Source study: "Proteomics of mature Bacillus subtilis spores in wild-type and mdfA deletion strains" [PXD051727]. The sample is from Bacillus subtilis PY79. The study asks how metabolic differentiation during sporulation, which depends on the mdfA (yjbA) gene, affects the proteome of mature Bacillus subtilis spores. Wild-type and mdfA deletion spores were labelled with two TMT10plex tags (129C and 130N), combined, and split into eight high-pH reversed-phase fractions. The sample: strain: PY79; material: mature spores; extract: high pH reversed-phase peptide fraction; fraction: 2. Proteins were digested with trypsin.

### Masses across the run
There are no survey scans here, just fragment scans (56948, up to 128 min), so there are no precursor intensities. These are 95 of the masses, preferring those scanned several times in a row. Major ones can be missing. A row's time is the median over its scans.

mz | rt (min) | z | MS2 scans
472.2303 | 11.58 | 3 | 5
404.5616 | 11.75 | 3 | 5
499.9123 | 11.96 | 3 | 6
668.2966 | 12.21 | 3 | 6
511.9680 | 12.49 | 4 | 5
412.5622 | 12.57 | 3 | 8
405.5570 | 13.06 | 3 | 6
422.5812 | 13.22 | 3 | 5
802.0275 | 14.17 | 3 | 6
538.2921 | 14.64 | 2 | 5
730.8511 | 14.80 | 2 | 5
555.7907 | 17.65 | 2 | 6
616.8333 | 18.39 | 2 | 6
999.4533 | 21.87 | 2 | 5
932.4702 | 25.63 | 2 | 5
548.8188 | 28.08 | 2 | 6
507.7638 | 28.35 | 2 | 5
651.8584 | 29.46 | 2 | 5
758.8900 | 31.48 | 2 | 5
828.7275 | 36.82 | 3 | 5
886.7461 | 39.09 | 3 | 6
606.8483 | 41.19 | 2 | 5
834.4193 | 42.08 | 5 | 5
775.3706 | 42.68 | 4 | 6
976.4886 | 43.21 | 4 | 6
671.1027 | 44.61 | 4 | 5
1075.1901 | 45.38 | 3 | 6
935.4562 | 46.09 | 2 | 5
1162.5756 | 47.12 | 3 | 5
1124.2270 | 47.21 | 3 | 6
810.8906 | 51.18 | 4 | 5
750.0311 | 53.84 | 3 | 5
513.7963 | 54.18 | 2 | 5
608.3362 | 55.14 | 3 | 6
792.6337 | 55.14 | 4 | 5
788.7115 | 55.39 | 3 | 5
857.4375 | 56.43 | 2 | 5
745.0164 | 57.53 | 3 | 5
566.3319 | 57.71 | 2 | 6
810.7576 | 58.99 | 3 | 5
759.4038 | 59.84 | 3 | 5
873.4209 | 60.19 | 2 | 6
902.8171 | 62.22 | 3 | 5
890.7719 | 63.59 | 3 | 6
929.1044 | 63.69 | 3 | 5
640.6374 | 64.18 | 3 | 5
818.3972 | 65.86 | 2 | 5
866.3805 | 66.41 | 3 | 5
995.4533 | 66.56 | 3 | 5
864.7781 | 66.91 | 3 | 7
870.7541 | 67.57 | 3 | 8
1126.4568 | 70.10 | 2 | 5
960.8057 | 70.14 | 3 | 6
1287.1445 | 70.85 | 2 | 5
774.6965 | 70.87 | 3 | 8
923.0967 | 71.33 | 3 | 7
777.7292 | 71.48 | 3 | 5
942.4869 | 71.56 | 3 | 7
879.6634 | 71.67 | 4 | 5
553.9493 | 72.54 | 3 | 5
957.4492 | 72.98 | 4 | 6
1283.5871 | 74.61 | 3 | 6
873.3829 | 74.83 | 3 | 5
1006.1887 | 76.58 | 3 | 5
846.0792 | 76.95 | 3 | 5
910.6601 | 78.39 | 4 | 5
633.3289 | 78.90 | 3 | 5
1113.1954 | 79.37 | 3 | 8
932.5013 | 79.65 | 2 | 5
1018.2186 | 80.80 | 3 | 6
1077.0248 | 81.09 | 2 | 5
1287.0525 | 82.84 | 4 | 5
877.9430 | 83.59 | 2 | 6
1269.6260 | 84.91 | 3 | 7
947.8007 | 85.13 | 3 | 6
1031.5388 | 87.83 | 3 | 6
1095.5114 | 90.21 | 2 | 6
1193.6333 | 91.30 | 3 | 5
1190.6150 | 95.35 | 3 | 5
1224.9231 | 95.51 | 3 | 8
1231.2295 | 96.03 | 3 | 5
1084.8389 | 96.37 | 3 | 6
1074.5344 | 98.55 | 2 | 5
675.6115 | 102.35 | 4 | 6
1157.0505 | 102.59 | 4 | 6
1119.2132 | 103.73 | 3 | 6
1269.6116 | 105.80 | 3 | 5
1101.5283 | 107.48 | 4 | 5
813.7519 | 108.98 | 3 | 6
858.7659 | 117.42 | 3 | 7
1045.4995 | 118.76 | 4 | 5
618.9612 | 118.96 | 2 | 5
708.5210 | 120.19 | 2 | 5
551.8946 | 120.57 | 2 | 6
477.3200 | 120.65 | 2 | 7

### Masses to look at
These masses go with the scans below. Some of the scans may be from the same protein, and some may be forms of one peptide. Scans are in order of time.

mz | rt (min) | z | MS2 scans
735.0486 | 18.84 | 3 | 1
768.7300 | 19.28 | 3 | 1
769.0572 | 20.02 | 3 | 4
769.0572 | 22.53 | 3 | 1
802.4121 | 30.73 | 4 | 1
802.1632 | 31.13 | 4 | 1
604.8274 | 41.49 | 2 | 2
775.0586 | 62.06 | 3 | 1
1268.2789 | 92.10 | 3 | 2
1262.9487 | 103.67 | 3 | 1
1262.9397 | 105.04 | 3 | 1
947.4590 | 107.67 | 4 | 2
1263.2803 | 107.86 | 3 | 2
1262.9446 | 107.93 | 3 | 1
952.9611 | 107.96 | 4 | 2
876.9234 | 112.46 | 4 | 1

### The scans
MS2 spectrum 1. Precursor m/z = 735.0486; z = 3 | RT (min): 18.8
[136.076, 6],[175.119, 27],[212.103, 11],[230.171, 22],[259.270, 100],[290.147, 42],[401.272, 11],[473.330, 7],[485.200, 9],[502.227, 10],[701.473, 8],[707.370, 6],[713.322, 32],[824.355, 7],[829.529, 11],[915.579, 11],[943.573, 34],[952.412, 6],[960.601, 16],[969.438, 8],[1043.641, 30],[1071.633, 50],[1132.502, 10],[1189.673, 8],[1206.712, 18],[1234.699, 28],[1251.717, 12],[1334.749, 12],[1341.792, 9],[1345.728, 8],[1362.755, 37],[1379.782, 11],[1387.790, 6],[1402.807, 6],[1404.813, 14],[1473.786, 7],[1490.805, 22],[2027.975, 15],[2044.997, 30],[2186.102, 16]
Assignment: [+229.1629]-K[+229.1629]NQNQYQQPNPDDR [0.99]
Protein: Small, acid-soluble spore protein Tlp (tlp, Q45060)
Peak annotations: 136.08: Y immonium, 175.12: y1, 212.10: internal PN, 230.17: cleaved tag, 290.15: y2, 485.20: y4-NH3, 502.23: y4, 701.47: b2, 713.32: y6, 824.36: y7-NH3, 829.53: b3, 915.58: a4, 943.57: b4, 952.41: y8-NH3, 969.44: y8, 1043.64: a5, 1071.63: b5, 1132.50: y9, 1234.70: b6, 1345.73: b7-NH3, 1362.76: b7, 1473.79: b8-NH3, 1490.81: b8

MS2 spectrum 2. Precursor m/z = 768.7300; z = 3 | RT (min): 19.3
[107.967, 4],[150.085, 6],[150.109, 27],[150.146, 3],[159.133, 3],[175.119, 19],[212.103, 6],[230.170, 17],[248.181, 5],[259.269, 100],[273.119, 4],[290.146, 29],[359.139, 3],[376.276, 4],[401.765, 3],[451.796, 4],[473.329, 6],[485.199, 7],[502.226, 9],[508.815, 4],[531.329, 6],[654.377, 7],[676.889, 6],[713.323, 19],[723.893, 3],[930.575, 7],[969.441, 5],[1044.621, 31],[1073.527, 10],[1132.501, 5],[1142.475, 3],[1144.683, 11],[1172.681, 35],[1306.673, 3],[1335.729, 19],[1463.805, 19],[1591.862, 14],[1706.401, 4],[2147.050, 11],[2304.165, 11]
Against scan 1, the neutral mass is about 101.04 Da heavier. Recurring here: scan 1's y1, y2, y4, y6, y8 and y9. Shifted by that mass: scan 1's b3 to 930.58 (b4 here), b4 to 1044.62 (b5 here), b5 to 1172.68 (b6 here), b7 to 1463.81 (b8 here), b8 to 1591.86 (b9 here).
Assignment: [+229.1629]-TK[+229.1629]NQNQYQQPNPDDR [0.99]
Protein: Small, acid-soluble spore protein Tlp (tlp, Q45060)
Peak annotations: 175.12: y1, 212.10: internal PN, 230.17: cleaved tag, 273.12: y2-NH3, 290.15: y2, 401.77: b3^2, 485.20: y4-NH3, 502.23: y4, 713.32: y6, 723.89: b8-NH3^2, 930.58: b4, 969.44: y8, 1044.62: b5, 1132.50: y9, 1144.68: a6, 1172.68: b6, 1463.81: b8, 1591.86: b9, 2304.17: prec

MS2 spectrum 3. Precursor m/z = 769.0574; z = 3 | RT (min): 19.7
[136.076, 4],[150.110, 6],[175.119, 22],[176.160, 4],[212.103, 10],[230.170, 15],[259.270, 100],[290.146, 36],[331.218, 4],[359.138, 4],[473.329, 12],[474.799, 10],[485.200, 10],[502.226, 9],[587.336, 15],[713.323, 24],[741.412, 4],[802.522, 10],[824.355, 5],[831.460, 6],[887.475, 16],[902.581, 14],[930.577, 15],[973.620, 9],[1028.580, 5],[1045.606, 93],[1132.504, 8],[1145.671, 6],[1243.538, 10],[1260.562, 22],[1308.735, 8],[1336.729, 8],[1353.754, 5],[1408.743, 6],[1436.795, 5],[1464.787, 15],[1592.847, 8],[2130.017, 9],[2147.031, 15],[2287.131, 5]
Against scan 2, this peptide measures about 0.98 Da heavier. The peaks in common include scan 2's b4, y1, y2, y4, y6 and y9. Moved by the same mass: that scan's b5 to 1045.61, b8 to 1464.79, b9 to 1592.85.
Assignment: [+229.1629]-TK[+229.1629]NQN[+0.9840]QYQQPNPDDR [0.99]
Protein: Small, acid-soluble spore protein Tlp (tlp, Q45060)
Peak annotations: 136.08: Y immonium, 175.12: y1, 212.10: internal PN, 230.17: cleaved tag, 290.15: y2, 331.22: b1, 485.20: y4-NH3, 502.23: y4, 587.34: b6^2, 713.32: y6, 802.52: b3, 824.36: y7-NH3, 902.58: a4, 930.58: b4, 1028.58: b5-NH3, 1045.61: b5, 1132.50: y9, 1243.54: y10-NH3, 1260.56: y10, 1308.74: a7, 1336.73: b7, 1436.80: a8, 1464.79: b8, 1592.85: b9

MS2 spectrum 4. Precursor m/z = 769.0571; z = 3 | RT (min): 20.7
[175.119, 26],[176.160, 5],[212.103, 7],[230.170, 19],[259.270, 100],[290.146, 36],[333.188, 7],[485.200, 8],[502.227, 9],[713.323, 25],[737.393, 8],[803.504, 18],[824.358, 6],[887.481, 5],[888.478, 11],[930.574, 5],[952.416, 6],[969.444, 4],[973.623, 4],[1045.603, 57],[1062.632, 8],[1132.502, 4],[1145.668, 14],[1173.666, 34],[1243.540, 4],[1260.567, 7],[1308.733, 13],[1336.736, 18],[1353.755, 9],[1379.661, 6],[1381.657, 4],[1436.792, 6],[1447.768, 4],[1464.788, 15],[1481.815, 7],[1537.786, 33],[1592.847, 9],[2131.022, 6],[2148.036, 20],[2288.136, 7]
The same precursor as scan 3. A modification may sit on another residue here, which would move the fragments between the two sites. Shared peaks include scan 3's b8, b9, y1, y2, y4, y6, y9 and y10.
Assignment: [+229.1629]-TK[+229.1629]N[+0.9840]QNQYQQPNPDDR [0.50]; alternatively [+229.1629]-TK[+229.1629]NQN[+0.9840]QYQQPNPDDR [0.45]
Protein: Small, acid-soluble spore protein Tlp (tlp, Q45060)
Peak annotations under the best match: 175.12: y1, 212.10: internal PN, 230.17: cleaved tag, 290.15: y2, 485.20: y4-NH3, 502.23: y4, 713.32: y6, 803.50: b3, 824.36: y7-NH3, 952.42: y8-NH3, 969.44: y8, 1045.60: b5, 1132.50: y9, 1145.67: a6, 1173.67: b6, 1243.54: y10-NH3, 1260.57: y10, 1308.73: a7, 1336.74: b7, 1436.79: a8, 1447.77: b8-NH3, 1464.79: b8, 1592.85: b9

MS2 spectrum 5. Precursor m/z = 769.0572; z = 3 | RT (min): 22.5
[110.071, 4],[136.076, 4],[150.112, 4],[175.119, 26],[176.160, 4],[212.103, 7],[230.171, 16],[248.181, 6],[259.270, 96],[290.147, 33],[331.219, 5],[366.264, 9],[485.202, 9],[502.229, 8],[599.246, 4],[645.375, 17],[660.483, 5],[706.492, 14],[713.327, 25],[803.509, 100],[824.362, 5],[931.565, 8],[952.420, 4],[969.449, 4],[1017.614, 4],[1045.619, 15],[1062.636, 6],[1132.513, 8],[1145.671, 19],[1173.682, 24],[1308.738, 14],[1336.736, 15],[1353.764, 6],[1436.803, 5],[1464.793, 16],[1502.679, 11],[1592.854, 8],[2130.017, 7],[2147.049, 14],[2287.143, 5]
The same precursor as scan 3, but 3 min later. A modification may sit on another residue here, which would move the fragments between the two sites. Recurring here: that scan's b7, b8, b9, y1, y2, y4, y6 and y9.
Assignment: [+229.1629]-TK[+229.1629]N[+0.9840]QNQYQQPNPDDR [0.99]
Protein: Small, acid-soluble spore protein Tlp (tlp, Q45060)
Peak annotations: 136.08: Y immonium, 175.12: y1, 212.10: internal PN, 230.17: cleaved tag, 290.15: y2, 331.22: b1, 485.20: y4-NH3, 502.23: y4, 599.25: y5-NH3, 660.48: a2, 713.33: y6, 803.51: b3, 824.36: y7-NH3, 931.57: b4, 952.42: y8-NH3, 969.45: y8, 1017.61: a5, 1045.62: b5, 1132.51: y9, 1145.67: a6, 1173.68: b6, 1308.74: a7, 1336.74: b7, 1436.80: a8, 1464.79: b8, 1502.68: y12, 1592.85: b9

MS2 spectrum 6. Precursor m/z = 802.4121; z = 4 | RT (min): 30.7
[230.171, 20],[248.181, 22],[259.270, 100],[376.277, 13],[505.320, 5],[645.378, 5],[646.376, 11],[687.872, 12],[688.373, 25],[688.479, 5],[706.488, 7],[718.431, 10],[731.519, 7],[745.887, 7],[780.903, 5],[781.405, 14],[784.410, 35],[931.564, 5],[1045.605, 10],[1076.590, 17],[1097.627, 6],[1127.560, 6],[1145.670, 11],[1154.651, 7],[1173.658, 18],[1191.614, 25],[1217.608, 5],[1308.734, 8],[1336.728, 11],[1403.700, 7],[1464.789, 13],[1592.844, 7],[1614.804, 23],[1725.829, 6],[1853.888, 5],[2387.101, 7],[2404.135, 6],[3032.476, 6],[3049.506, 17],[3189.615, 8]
Compared with scan 3, this peptide measures about 901.47 Da heavier. Shared peaks include scan 3's b5, b7, b8 and b9. Moved by the same mass: that scan's y1 to 1076.59 (y7 here), y2 to 1191.61 (y8 here), y4 to 1403.70 (y10 here), y6 to 1614.80 (y12 here).
Assignment: [+229.1629]-TK[+229.1629]N[+0.9840]QNQYQQPNPDDRSDNVEK[+229.1629] [0.80]; alternatively [+229.1629]-TK[+229.1629]NQ[+0.9840]NQYQQPNPDDRSDNVEK[+229.1629] [0.15]
Protein: Small, acid-soluble spore protein Tlp (tlp, Q45060)
Peak annotations under the best match: 230.17: cleaved tag, 376.28: y1, 505.32: y2, 688.48: b2, 718.43: y4, 931.56: b4, 1045.61: b5, 1076.59: y7, 1145.67: a6, 1173.66: b6, 1191.61: y8, 1308.73: a7, 1336.73: b7, 1403.70: y10, 1464.79: b8, 1592.84: b9, 1614.80: y12, 1725.83: y13-NH3, 1853.89: y14-NH3, 2387.10: y18-NH3, 2404.14: y18

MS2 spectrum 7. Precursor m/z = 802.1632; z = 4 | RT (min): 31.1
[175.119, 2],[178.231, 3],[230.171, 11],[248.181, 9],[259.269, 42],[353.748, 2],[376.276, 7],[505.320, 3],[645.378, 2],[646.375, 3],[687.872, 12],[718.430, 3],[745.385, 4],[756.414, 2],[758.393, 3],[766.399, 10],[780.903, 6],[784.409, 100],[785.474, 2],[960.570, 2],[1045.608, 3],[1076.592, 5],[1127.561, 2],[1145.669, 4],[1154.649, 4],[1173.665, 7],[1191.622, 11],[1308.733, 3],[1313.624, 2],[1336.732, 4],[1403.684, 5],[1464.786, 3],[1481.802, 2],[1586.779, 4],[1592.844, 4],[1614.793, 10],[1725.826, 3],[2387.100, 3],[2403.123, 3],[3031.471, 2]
Compared with scan 2, this peptide measures about 901.46 Da heavier. Moved by the same mass: scan 2's y1 to 1076.59 (y7 here), y2 to 1191.62 (y8 here), y6 to 1614.79 (y12 here).
Assignment: [+229.1629]-TK[+229.1629]NQNQYQQPNPDDRSDNVEK[+229.1629] [0.90]
Protein: Small, acid-soluble spore protein Tlp (tlp, Q45060)
Peak annotations: 230.17: cleaved tag, 376.28: y1, 505.32: y2, 718.43: y4, 1076.59: y7, 1191.62: y8, 1614.79: y12, 1725.83: y13-NH3, 2387.10: y18-NH3

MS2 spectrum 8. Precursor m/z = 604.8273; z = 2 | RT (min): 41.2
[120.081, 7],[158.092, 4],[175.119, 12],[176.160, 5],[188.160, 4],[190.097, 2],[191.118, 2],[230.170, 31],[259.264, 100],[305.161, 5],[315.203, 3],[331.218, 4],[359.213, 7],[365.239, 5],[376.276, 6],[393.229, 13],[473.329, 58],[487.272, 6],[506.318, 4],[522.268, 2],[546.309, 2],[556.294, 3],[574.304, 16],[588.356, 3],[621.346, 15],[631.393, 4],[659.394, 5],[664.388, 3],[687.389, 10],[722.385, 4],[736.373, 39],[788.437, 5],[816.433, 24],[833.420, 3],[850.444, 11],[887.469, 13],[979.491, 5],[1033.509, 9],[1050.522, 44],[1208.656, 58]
Assignment: [+229.1629]-EQSIEAFR [0.99]
Protein: Small, acid-soluble spore protein Tlp (tlp, Q45060)
Peak annotations: 120.08: F immonium, 158.09: y1-NH3, 175.12: y1, 230.17: cleaved tag, 305.16: y2-NH3, 331.22: a1, 359.21: b1, 393.23: y3, 487.27: b2, 522.27: y4, 546.31: a3, 556.29: b3-H2O, 574.30: b3, 659.39: a4, 687.39: b4, 722.39: y6, 788.44: a5, 816.43: b5, 833.42: y7-NH3, 850.44: y7, 887.47: b6, 1208.66: prec

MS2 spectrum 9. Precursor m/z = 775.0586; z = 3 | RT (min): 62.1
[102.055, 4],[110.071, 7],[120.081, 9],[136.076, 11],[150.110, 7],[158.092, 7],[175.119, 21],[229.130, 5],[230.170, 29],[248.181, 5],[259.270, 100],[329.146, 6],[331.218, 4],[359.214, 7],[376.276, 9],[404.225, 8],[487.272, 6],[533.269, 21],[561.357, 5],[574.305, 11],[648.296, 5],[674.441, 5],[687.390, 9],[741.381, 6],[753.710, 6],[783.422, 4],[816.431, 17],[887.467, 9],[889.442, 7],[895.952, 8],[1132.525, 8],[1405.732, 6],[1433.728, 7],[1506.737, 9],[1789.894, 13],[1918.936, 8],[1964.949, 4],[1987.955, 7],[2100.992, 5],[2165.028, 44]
Assignment: [+229.1629]-EQSIEAFRNEIQDESAAR as its M+1 isotope [0.99]
Protein: Small, acid-soluble spore protein Tlp (tlp, Q45060)
Peak annotations: 102.06: E immonium, 120.08: F immonium, 158.09: y1-NH3, 175.12: y1, 229.13: y2-NH3, 230.17: cleaved tag, 331.22: a1, 359.21: b1, 404.23: y4, 487.27: b2, 533.27: y5, 574.31: b3, 648.30: y6, 687.39: b4, 816.43: b5, 887.47: b6, 889.44: y8, 1132.53: y10, 1405.73: a10, 1433.73: b10, 1506.74: y13, 1789.89: b13, 1918.94: b14, 1987.96: b15-H2O

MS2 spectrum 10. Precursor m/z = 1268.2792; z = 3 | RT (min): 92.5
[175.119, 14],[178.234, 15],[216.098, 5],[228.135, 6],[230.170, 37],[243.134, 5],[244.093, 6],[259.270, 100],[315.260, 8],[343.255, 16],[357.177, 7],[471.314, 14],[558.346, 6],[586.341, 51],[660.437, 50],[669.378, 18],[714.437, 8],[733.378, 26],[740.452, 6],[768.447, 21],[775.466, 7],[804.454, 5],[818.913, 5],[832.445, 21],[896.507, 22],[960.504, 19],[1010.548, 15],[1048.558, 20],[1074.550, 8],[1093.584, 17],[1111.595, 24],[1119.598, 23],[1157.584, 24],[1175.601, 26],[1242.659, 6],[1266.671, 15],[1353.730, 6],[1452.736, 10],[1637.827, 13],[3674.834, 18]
Assignment: [+229.1629]-LQDM[+15.9949]VQNTIENIEEAEASM[+15.9949]EFASGEDK[+229.1629]QR [0.99]
Protein: Small, acid-soluble spore protein Tlp (tlp, Q45060)
Peak annotations: 175.12: y1, 216.10: internal NT, 228.14: internal VQ, 230.17: cleaved tag, 243.13: internal IE, 244.09: internal QD, 315.26: a1, 343.26: b1, 357.18: internal IEN, 471.31: b2, 558.35: a3, 586.34: b3, 660.44: y3, 669.38: b4-CH4SO, 733.38: b4, 768.45: b5-CH4SO, 775.47: y4, 804.45: a5, 832.45: b5, 896.51: b6-CH4SO, 960.50: b6, 1010.55: b7-CH4SO, 1048.56: y7, 1074.55: b7, 1111.60: b8-CH4SO, 1119.60: y8, 1157.58: b8-H2O, 1175.60: b8, 1266.67: y9, 1353.73: b10-CH4SO

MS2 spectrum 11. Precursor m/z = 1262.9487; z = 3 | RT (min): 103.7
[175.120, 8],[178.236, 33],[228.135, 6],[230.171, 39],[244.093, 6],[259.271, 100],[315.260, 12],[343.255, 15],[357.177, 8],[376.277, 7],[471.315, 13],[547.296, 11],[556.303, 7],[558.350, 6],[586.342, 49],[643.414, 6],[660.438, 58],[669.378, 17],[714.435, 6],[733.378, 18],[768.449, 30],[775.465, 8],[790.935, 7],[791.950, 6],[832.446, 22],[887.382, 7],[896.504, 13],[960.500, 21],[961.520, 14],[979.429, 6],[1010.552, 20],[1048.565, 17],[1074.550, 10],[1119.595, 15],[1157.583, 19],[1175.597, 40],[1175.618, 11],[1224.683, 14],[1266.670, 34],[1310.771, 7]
Against scan 10, this peptide measures about 15.99 Da lighter. The peaks in common include scan 10's b7, b8, y1, y3, y4, y7, y8 and y9.
Assignment: [+229.1629]-LQDM[+15.9949]VQNTIENIEEAEASMEFASGEDK[+229.1629]QR [0.99]
Protein: Small, acid-soluble spore protein Tlp (tlp, Q45060)
Peak annotations: 175.12: y1, 228.14: internal VQ, 230.17: cleaved tag, 244.09: internal QD, 315.26: a1, 343.26: b1, 357.18: internal IEN, 471.32: b2, 558.35: a3, 586.34: b3, 643.41: y3-NH3, 660.44: y3, 669.38: b4-CH4SO, 733.38: b4, 768.45: b5-CH4SO, 775.47: y4, 832.45: b5, 896.50: b6-CH4SO, 960.50: b6, 1010.55: b7-CH4SO, 1048.57: y7, 1074.55: b7, 1119.60: y8, 1157.58: b8-H2O, 1175.60: b8, 1224.68: b9-CH4SO, 1266.67: y9

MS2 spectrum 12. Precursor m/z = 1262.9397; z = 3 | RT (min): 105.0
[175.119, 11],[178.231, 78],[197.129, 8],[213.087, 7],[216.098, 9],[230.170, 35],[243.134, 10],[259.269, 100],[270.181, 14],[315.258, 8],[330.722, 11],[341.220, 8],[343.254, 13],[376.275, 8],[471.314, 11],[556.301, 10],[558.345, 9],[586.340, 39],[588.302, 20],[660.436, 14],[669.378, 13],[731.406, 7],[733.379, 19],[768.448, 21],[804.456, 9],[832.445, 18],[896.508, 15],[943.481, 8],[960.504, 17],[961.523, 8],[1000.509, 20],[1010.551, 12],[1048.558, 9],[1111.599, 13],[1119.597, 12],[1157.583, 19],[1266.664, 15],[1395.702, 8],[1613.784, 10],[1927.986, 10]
Same precursor as scan 11. Recurring here: scan 11's b4, b5, b6, y1, y3, y7, y8 and y9.
Assignment: [+229.1629]-LQDM[+15.9949]VQNTIENIEEAEASMEFASGEDK[+229.1629]QR [0.99]
Protein: Small, acid-soluble spore protein Tlp (tlp, Q45060)
Peak annotations: 175.12: y1, 216.10: internal ASG, 230.17: cleaved tag, 315.26: a1, 330.72: y3^2, 343.25: b1, 471.31: b2, 558.35: a3, 586.34: b3, 660.44: y3, 669.38: b4-CH4SO, 733.38: b4, 768.45: b5-CH4SO, 804.46: a5, 832.45: b5, 896.51: b6-CH4SO, 943.48: b6-NH3, 960.50: b6, 961.52: y6, 1010.55: b7-CH4SO, 1048.56: y7, 1111.60: b8-CH4SO, 1119.60: y8, 1157.58: b8-H2O, 1266.66: y9, 1395.70: y10, 1613.78: y12

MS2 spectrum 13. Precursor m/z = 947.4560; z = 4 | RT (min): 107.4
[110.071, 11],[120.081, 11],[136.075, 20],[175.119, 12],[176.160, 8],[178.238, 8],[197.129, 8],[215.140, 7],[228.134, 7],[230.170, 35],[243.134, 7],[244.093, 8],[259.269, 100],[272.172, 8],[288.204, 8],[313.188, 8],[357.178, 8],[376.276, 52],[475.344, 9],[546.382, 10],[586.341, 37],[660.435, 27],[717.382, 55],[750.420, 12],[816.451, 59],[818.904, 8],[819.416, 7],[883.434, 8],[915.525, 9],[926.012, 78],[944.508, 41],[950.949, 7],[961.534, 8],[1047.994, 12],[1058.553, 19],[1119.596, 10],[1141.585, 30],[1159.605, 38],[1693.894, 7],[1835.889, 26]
The same neutral mass as scan 12, at another charge, but 2 min later. A modification may sit on another residue here, which would move the fragments between the two sites. The peaks in common include that scan's b3, y1, y3, y6 and y8.
Assignment: [+229.1629]-LQDMVQNTIENIEEAEASM[+15.9949]EFASGEDK[+229.1629]QR [0.90]
Protein: Small, acid-soluble spore protein Tlp (tlp, Q45060)
Peak annotations: 120.08: F immonium, 175.12: y1, 197.13: internal TI-H2O, 215.14: internal TI, 228.13: internal VQ, 230.17: cleaved tag, 243.13: internal IE, 244.09: internal QD, 357.18: internal IEN, 586.34: b3, 660.44: y3, 717.38: b4, 816.45: b5, 944.51: b6, 950.95: y15^2, 961.53: y6, 1058.55: b7, 1119.60: y8, 1141.59: b8-H2O, 1159.61: b8

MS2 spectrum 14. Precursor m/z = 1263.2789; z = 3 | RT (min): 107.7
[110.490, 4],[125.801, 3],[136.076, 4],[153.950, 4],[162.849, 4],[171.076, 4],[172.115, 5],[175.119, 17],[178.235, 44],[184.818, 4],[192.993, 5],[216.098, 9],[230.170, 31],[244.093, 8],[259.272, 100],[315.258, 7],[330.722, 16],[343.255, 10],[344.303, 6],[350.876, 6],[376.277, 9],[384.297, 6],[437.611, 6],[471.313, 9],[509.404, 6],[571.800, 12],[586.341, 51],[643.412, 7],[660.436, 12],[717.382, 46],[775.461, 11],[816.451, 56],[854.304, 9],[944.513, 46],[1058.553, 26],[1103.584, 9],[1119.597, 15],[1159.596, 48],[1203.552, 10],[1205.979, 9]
Assignment: [+229.1629]-LQDMVQNTIENIEEAEASM[+15.9949]EFASGEDK[+229.1629]QR as its M+1 isotope [0.85]
Protein: Small, acid-soluble spore protein Tlp (tlp, Q45060)
Peak annotations: 175.12: y1, 216.10: internal NT, 230.17: cleaved tag, 244.09: internal QD, 315.26: a1, 330.72: y3^2, 343.26: b1, 471.31: b2, 586.34: b3, 643.41: y3-NH3, 660.44: y3, 717.38: b4, 775.46: y4, 816.45: b5, 944.51: b6, 1058.55: b7, 1119.60: y8, 1159.60: b8

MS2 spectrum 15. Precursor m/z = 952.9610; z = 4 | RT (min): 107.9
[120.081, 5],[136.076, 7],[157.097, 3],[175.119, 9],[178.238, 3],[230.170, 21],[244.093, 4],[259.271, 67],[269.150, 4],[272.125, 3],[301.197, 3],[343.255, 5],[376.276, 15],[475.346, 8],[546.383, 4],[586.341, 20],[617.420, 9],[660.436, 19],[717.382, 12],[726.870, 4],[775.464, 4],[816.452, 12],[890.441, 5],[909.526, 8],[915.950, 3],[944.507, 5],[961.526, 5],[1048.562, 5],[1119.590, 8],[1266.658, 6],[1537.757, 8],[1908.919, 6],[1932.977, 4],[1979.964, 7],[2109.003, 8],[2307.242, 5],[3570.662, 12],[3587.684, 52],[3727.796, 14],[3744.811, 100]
Compared with scan 10, this peptide measures about 6.00 Da heavier. Recurring here: scan 10's b1, b3, y1, y3, y4, y7, y8 and y9.
Assignment: [+229.1629]-LQDMVQNTIENIEEAEASM[+15.9949]EFASGEDK[+229.1629]QR, carrying a sodium ion in place of a proton (+21.982 Da) at an undetermined site [0.90]
Protein: Small, acid-soluble spore protein Tlp (tlp, Q45060)
Peak annotations: 120.08: F immonium, 175.12: y1, 230.17: cleaved tag, 272.13: internal AEA, 343.26: b1, 586.34: b3, 660.44: y3, 717.38: b4, 775.46: y4, 816.45: b5, 944.51: b6, 961.53: y6, 1048.56: y7, 1119.59: y8, 1266.66: y9, 1537.76: b11, 1908.92: b14, 1979.96: b15, 2109.00: b16

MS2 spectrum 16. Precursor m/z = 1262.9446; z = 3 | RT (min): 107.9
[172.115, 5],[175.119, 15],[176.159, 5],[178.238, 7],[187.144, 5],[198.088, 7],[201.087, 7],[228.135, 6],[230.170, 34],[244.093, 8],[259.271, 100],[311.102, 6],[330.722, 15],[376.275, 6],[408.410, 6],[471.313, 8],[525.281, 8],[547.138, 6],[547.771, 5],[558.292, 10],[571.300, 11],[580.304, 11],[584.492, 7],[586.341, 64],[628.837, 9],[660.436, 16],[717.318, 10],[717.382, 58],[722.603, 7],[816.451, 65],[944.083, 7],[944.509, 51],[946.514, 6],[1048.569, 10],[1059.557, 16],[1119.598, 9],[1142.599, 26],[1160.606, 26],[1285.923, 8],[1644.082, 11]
The same precursor as scan 11, but 4 min later. A modification may sit on another residue here, which would move the fragments between the two sites. Recurring here: that scan's b2, b3, y1, y3, y7 and y8.
Assignment: [+229.1629]-LQDMVQNTIENIEEAEASM[+15.9949]EFASGEDK[+229.1629]QR [0.90]
Protein: Small, acid-soluble spore protein Tlp (tlp, Q45060)
Peak annotations: 175.12: y1, 201.09: internal EA, 228.14: internal VQ, 230.17: cleaved tag, 244.09: internal QD, 330.72: y3^2, 471.31: b2, 586.34: b3, 660.44: y3, 717.38: b4, 816.45: b5, 944.51: b6, 1048.57: y7, 1119.60: y8

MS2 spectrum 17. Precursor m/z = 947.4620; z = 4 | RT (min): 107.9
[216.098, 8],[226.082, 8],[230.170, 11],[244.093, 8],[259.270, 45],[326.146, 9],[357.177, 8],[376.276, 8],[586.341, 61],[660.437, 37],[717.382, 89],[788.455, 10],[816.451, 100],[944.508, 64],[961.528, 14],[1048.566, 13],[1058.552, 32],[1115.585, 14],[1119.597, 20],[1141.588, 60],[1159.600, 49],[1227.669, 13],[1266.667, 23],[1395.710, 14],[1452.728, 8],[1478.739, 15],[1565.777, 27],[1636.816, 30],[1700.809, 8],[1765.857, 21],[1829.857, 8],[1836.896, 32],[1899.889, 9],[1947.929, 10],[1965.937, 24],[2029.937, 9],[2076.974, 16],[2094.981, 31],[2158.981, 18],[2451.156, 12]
The same neutral mass as scan 11, at another charge, but 4 min later. A modification may sit on another residue here, which would move the fragments between the two sites. The peaks in common include that scan's b3, y3, y7, y8 and y9.
Assignment: [+229.1629]-LQDMVQNTIENIEEAEASM[+15.9949]EFASGEDK[+229.1629]QR [0.99]
Protein: Small, acid-soluble spore protein Tlp (tlp, Q45060)
Peak annotations: 216.10: internal NT, 230.17: cleaved tag, 244.09: internal QD, 357.18: internal IEN, 586.34: b3, 660.44: y3, 717.38: b4, 788.46: a5, 816.45: b5, 944.51: b6, 961.53: y6, 1048.57: y7, 1058.55: b7, 1119.60: y8, 1141.59: b8-H2O, 1159.60: b8, 1266.67: y9, 1395.71: y10, 1478.74: y11-CH4SO, 1565.78: y12-CH4SO, 1636.82: y13-CH4SO, 1700.81: y13, 1765.86: y14-CH4SO, 1829.86: y14, 1836.90: y15-CH4SO, 1965.94: y16-CH4SO, 2029.94: y16, 2094.98: y17-CH4SO, 2158.98: y17, 2451.16: y20-CH4SO

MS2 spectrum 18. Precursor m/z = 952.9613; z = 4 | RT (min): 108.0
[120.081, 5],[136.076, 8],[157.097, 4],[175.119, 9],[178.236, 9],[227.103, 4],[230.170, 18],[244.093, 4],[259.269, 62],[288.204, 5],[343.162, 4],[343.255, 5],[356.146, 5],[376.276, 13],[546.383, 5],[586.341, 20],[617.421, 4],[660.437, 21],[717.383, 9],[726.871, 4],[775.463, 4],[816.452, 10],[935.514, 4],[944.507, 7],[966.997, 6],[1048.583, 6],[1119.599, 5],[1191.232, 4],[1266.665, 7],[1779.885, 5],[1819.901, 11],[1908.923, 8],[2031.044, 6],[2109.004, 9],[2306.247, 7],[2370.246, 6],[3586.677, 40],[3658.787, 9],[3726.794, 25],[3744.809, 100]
Assignment: [+229.1629]-LQDMVQNTIENIEEAEASM[+15.9949]EFASGEDK[+229.1629]QR plus a sodium ion in place of a proton (+21.982 Da), site not determined [0.40]
Protein: Small, acid-soluble spore protein Tlp (tlp, Q45060), if the peptide is right
Peak annotations: 120.08: F immonium, 175.12: y1, 230.17: cleaved tag, 343.26: b1, 586.34: b3, 660.44: y3, 717.38: b4, 775.46: y4, 816.45: b5, 944.51: b6, 1119.60: y8, 1266.67: y9, 1779.89: b13, 1908.92: b14, 2109.00: b16

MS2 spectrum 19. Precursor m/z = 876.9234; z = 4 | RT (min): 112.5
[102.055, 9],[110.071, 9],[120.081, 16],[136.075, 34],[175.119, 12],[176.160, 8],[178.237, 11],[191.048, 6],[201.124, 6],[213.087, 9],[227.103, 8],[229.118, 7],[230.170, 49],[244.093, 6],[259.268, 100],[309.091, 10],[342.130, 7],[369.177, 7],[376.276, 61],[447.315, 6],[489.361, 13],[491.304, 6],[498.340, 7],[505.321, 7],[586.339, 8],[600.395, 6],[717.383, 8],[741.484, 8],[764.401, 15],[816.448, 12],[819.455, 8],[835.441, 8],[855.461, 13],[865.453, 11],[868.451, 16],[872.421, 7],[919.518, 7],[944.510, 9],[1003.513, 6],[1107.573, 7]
Assignment: [+229.1629]-LQDMVQNTIENIEEAEASM[+15.9949]EFASGEDK[+229.1629] as its M+2 isotope [0.85]
Protein: Small, acid-soluble spore protein Tlp (tlp, Q45060)
Peak annotations: 102.06: E immonium, 120.08: F immonium, 230.17: cleaved tag, 376.28: y1, 491.30: y2, 586.34: b3, 717.38: b4, 764.40: y5, 816.45: b5, 835.44: y6, 944.51: b6

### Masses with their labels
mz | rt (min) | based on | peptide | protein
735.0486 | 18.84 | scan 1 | [+229.1629]-K[+229.1629]NQNQYQQPNPDDR | tlp
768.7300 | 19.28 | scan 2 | [+229.1629]-TK[+229.1629]NQNQYQQPNPDDR | tlp
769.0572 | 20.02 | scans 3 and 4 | [+229.1629]-TK[+229.1629]NQN[+0.9840]QYQQPNPDDR | tlp
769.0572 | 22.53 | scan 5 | [+229.1629]-TK[+229.1629]N[+0.9840]QNQYQQPNPDDR | tlp
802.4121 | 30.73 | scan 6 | [+229.1629]-TK[+229.1629]N[+0.9840]QNQYQQPNPDDRSDNVEK[+229.1629] (site uncertain) | tlp
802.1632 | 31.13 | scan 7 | [+229.1629]-TK[+229.1629]NQNQYQQPNPDDRSDNVEK[+229.1629] | tlp
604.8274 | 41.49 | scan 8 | [+229.1629]-EQSIEAFR | tlp
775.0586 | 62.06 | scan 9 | [+229.1629]-EQSIEAFRNEIQDESAAR as its M+1 isotope | tlp
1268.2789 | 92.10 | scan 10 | [+229.1629]-LQDM[+15.9949]VQNTIENIEEAEASM[+15.9949]EFASGEDK[+229.1629]QR | tlp
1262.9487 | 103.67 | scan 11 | [+229.1629]-LQDM[+15.9949]VQNTIENIEEAEASMEFASGEDK[+229.1629]QR | tlp
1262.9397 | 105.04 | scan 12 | [+229.1629]-LQDM[+15.9949]VQNTIENIEEAEASMEFASGEDK[+229.1629]QR | tlp
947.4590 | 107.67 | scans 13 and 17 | [+229.1629]-LQDMVQNTIENIEEAEASM[+15.9949]EFASGEDK[+229.1629]QR | tlp
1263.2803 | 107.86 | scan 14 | [+229.1629]-LQDMVQNTIENIEEAEASM[+15.9949]EFASGEDK[+229.1629]QR as its M+1 isotope | tlp
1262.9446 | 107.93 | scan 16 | [+229.1629]-LQDMVQNTIENIEEAEASM[+15.9949]EFASGEDK[+229.1629]QR | tlp
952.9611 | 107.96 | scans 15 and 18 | [+229.1629]-LQDMVQNTIENIEEAEASM[+15.9949]EFASGEDK[+229.1629]QR with a sodium ion in place of a proton (+21.982 Da) (unlocalised) | tlp
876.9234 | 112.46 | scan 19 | [+229.1629]-LQDMVQNTIENIEEAEASM[+15.9949]EFASGEDK[+229.1629] as its M+2 isotope | tlp

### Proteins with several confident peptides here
- Scans 1, 2, 3, 4, 5, 6, 7, 8, 9, 10, 11, 12, 13, 14, 15, 16, 17 and 19: 7 peptides of Small, acid-soluble spore protein Tlp (tlp, Q45060). These scans cover residues 2-51 and 60-77 of its 83 residues. Scan 18 may belong here too.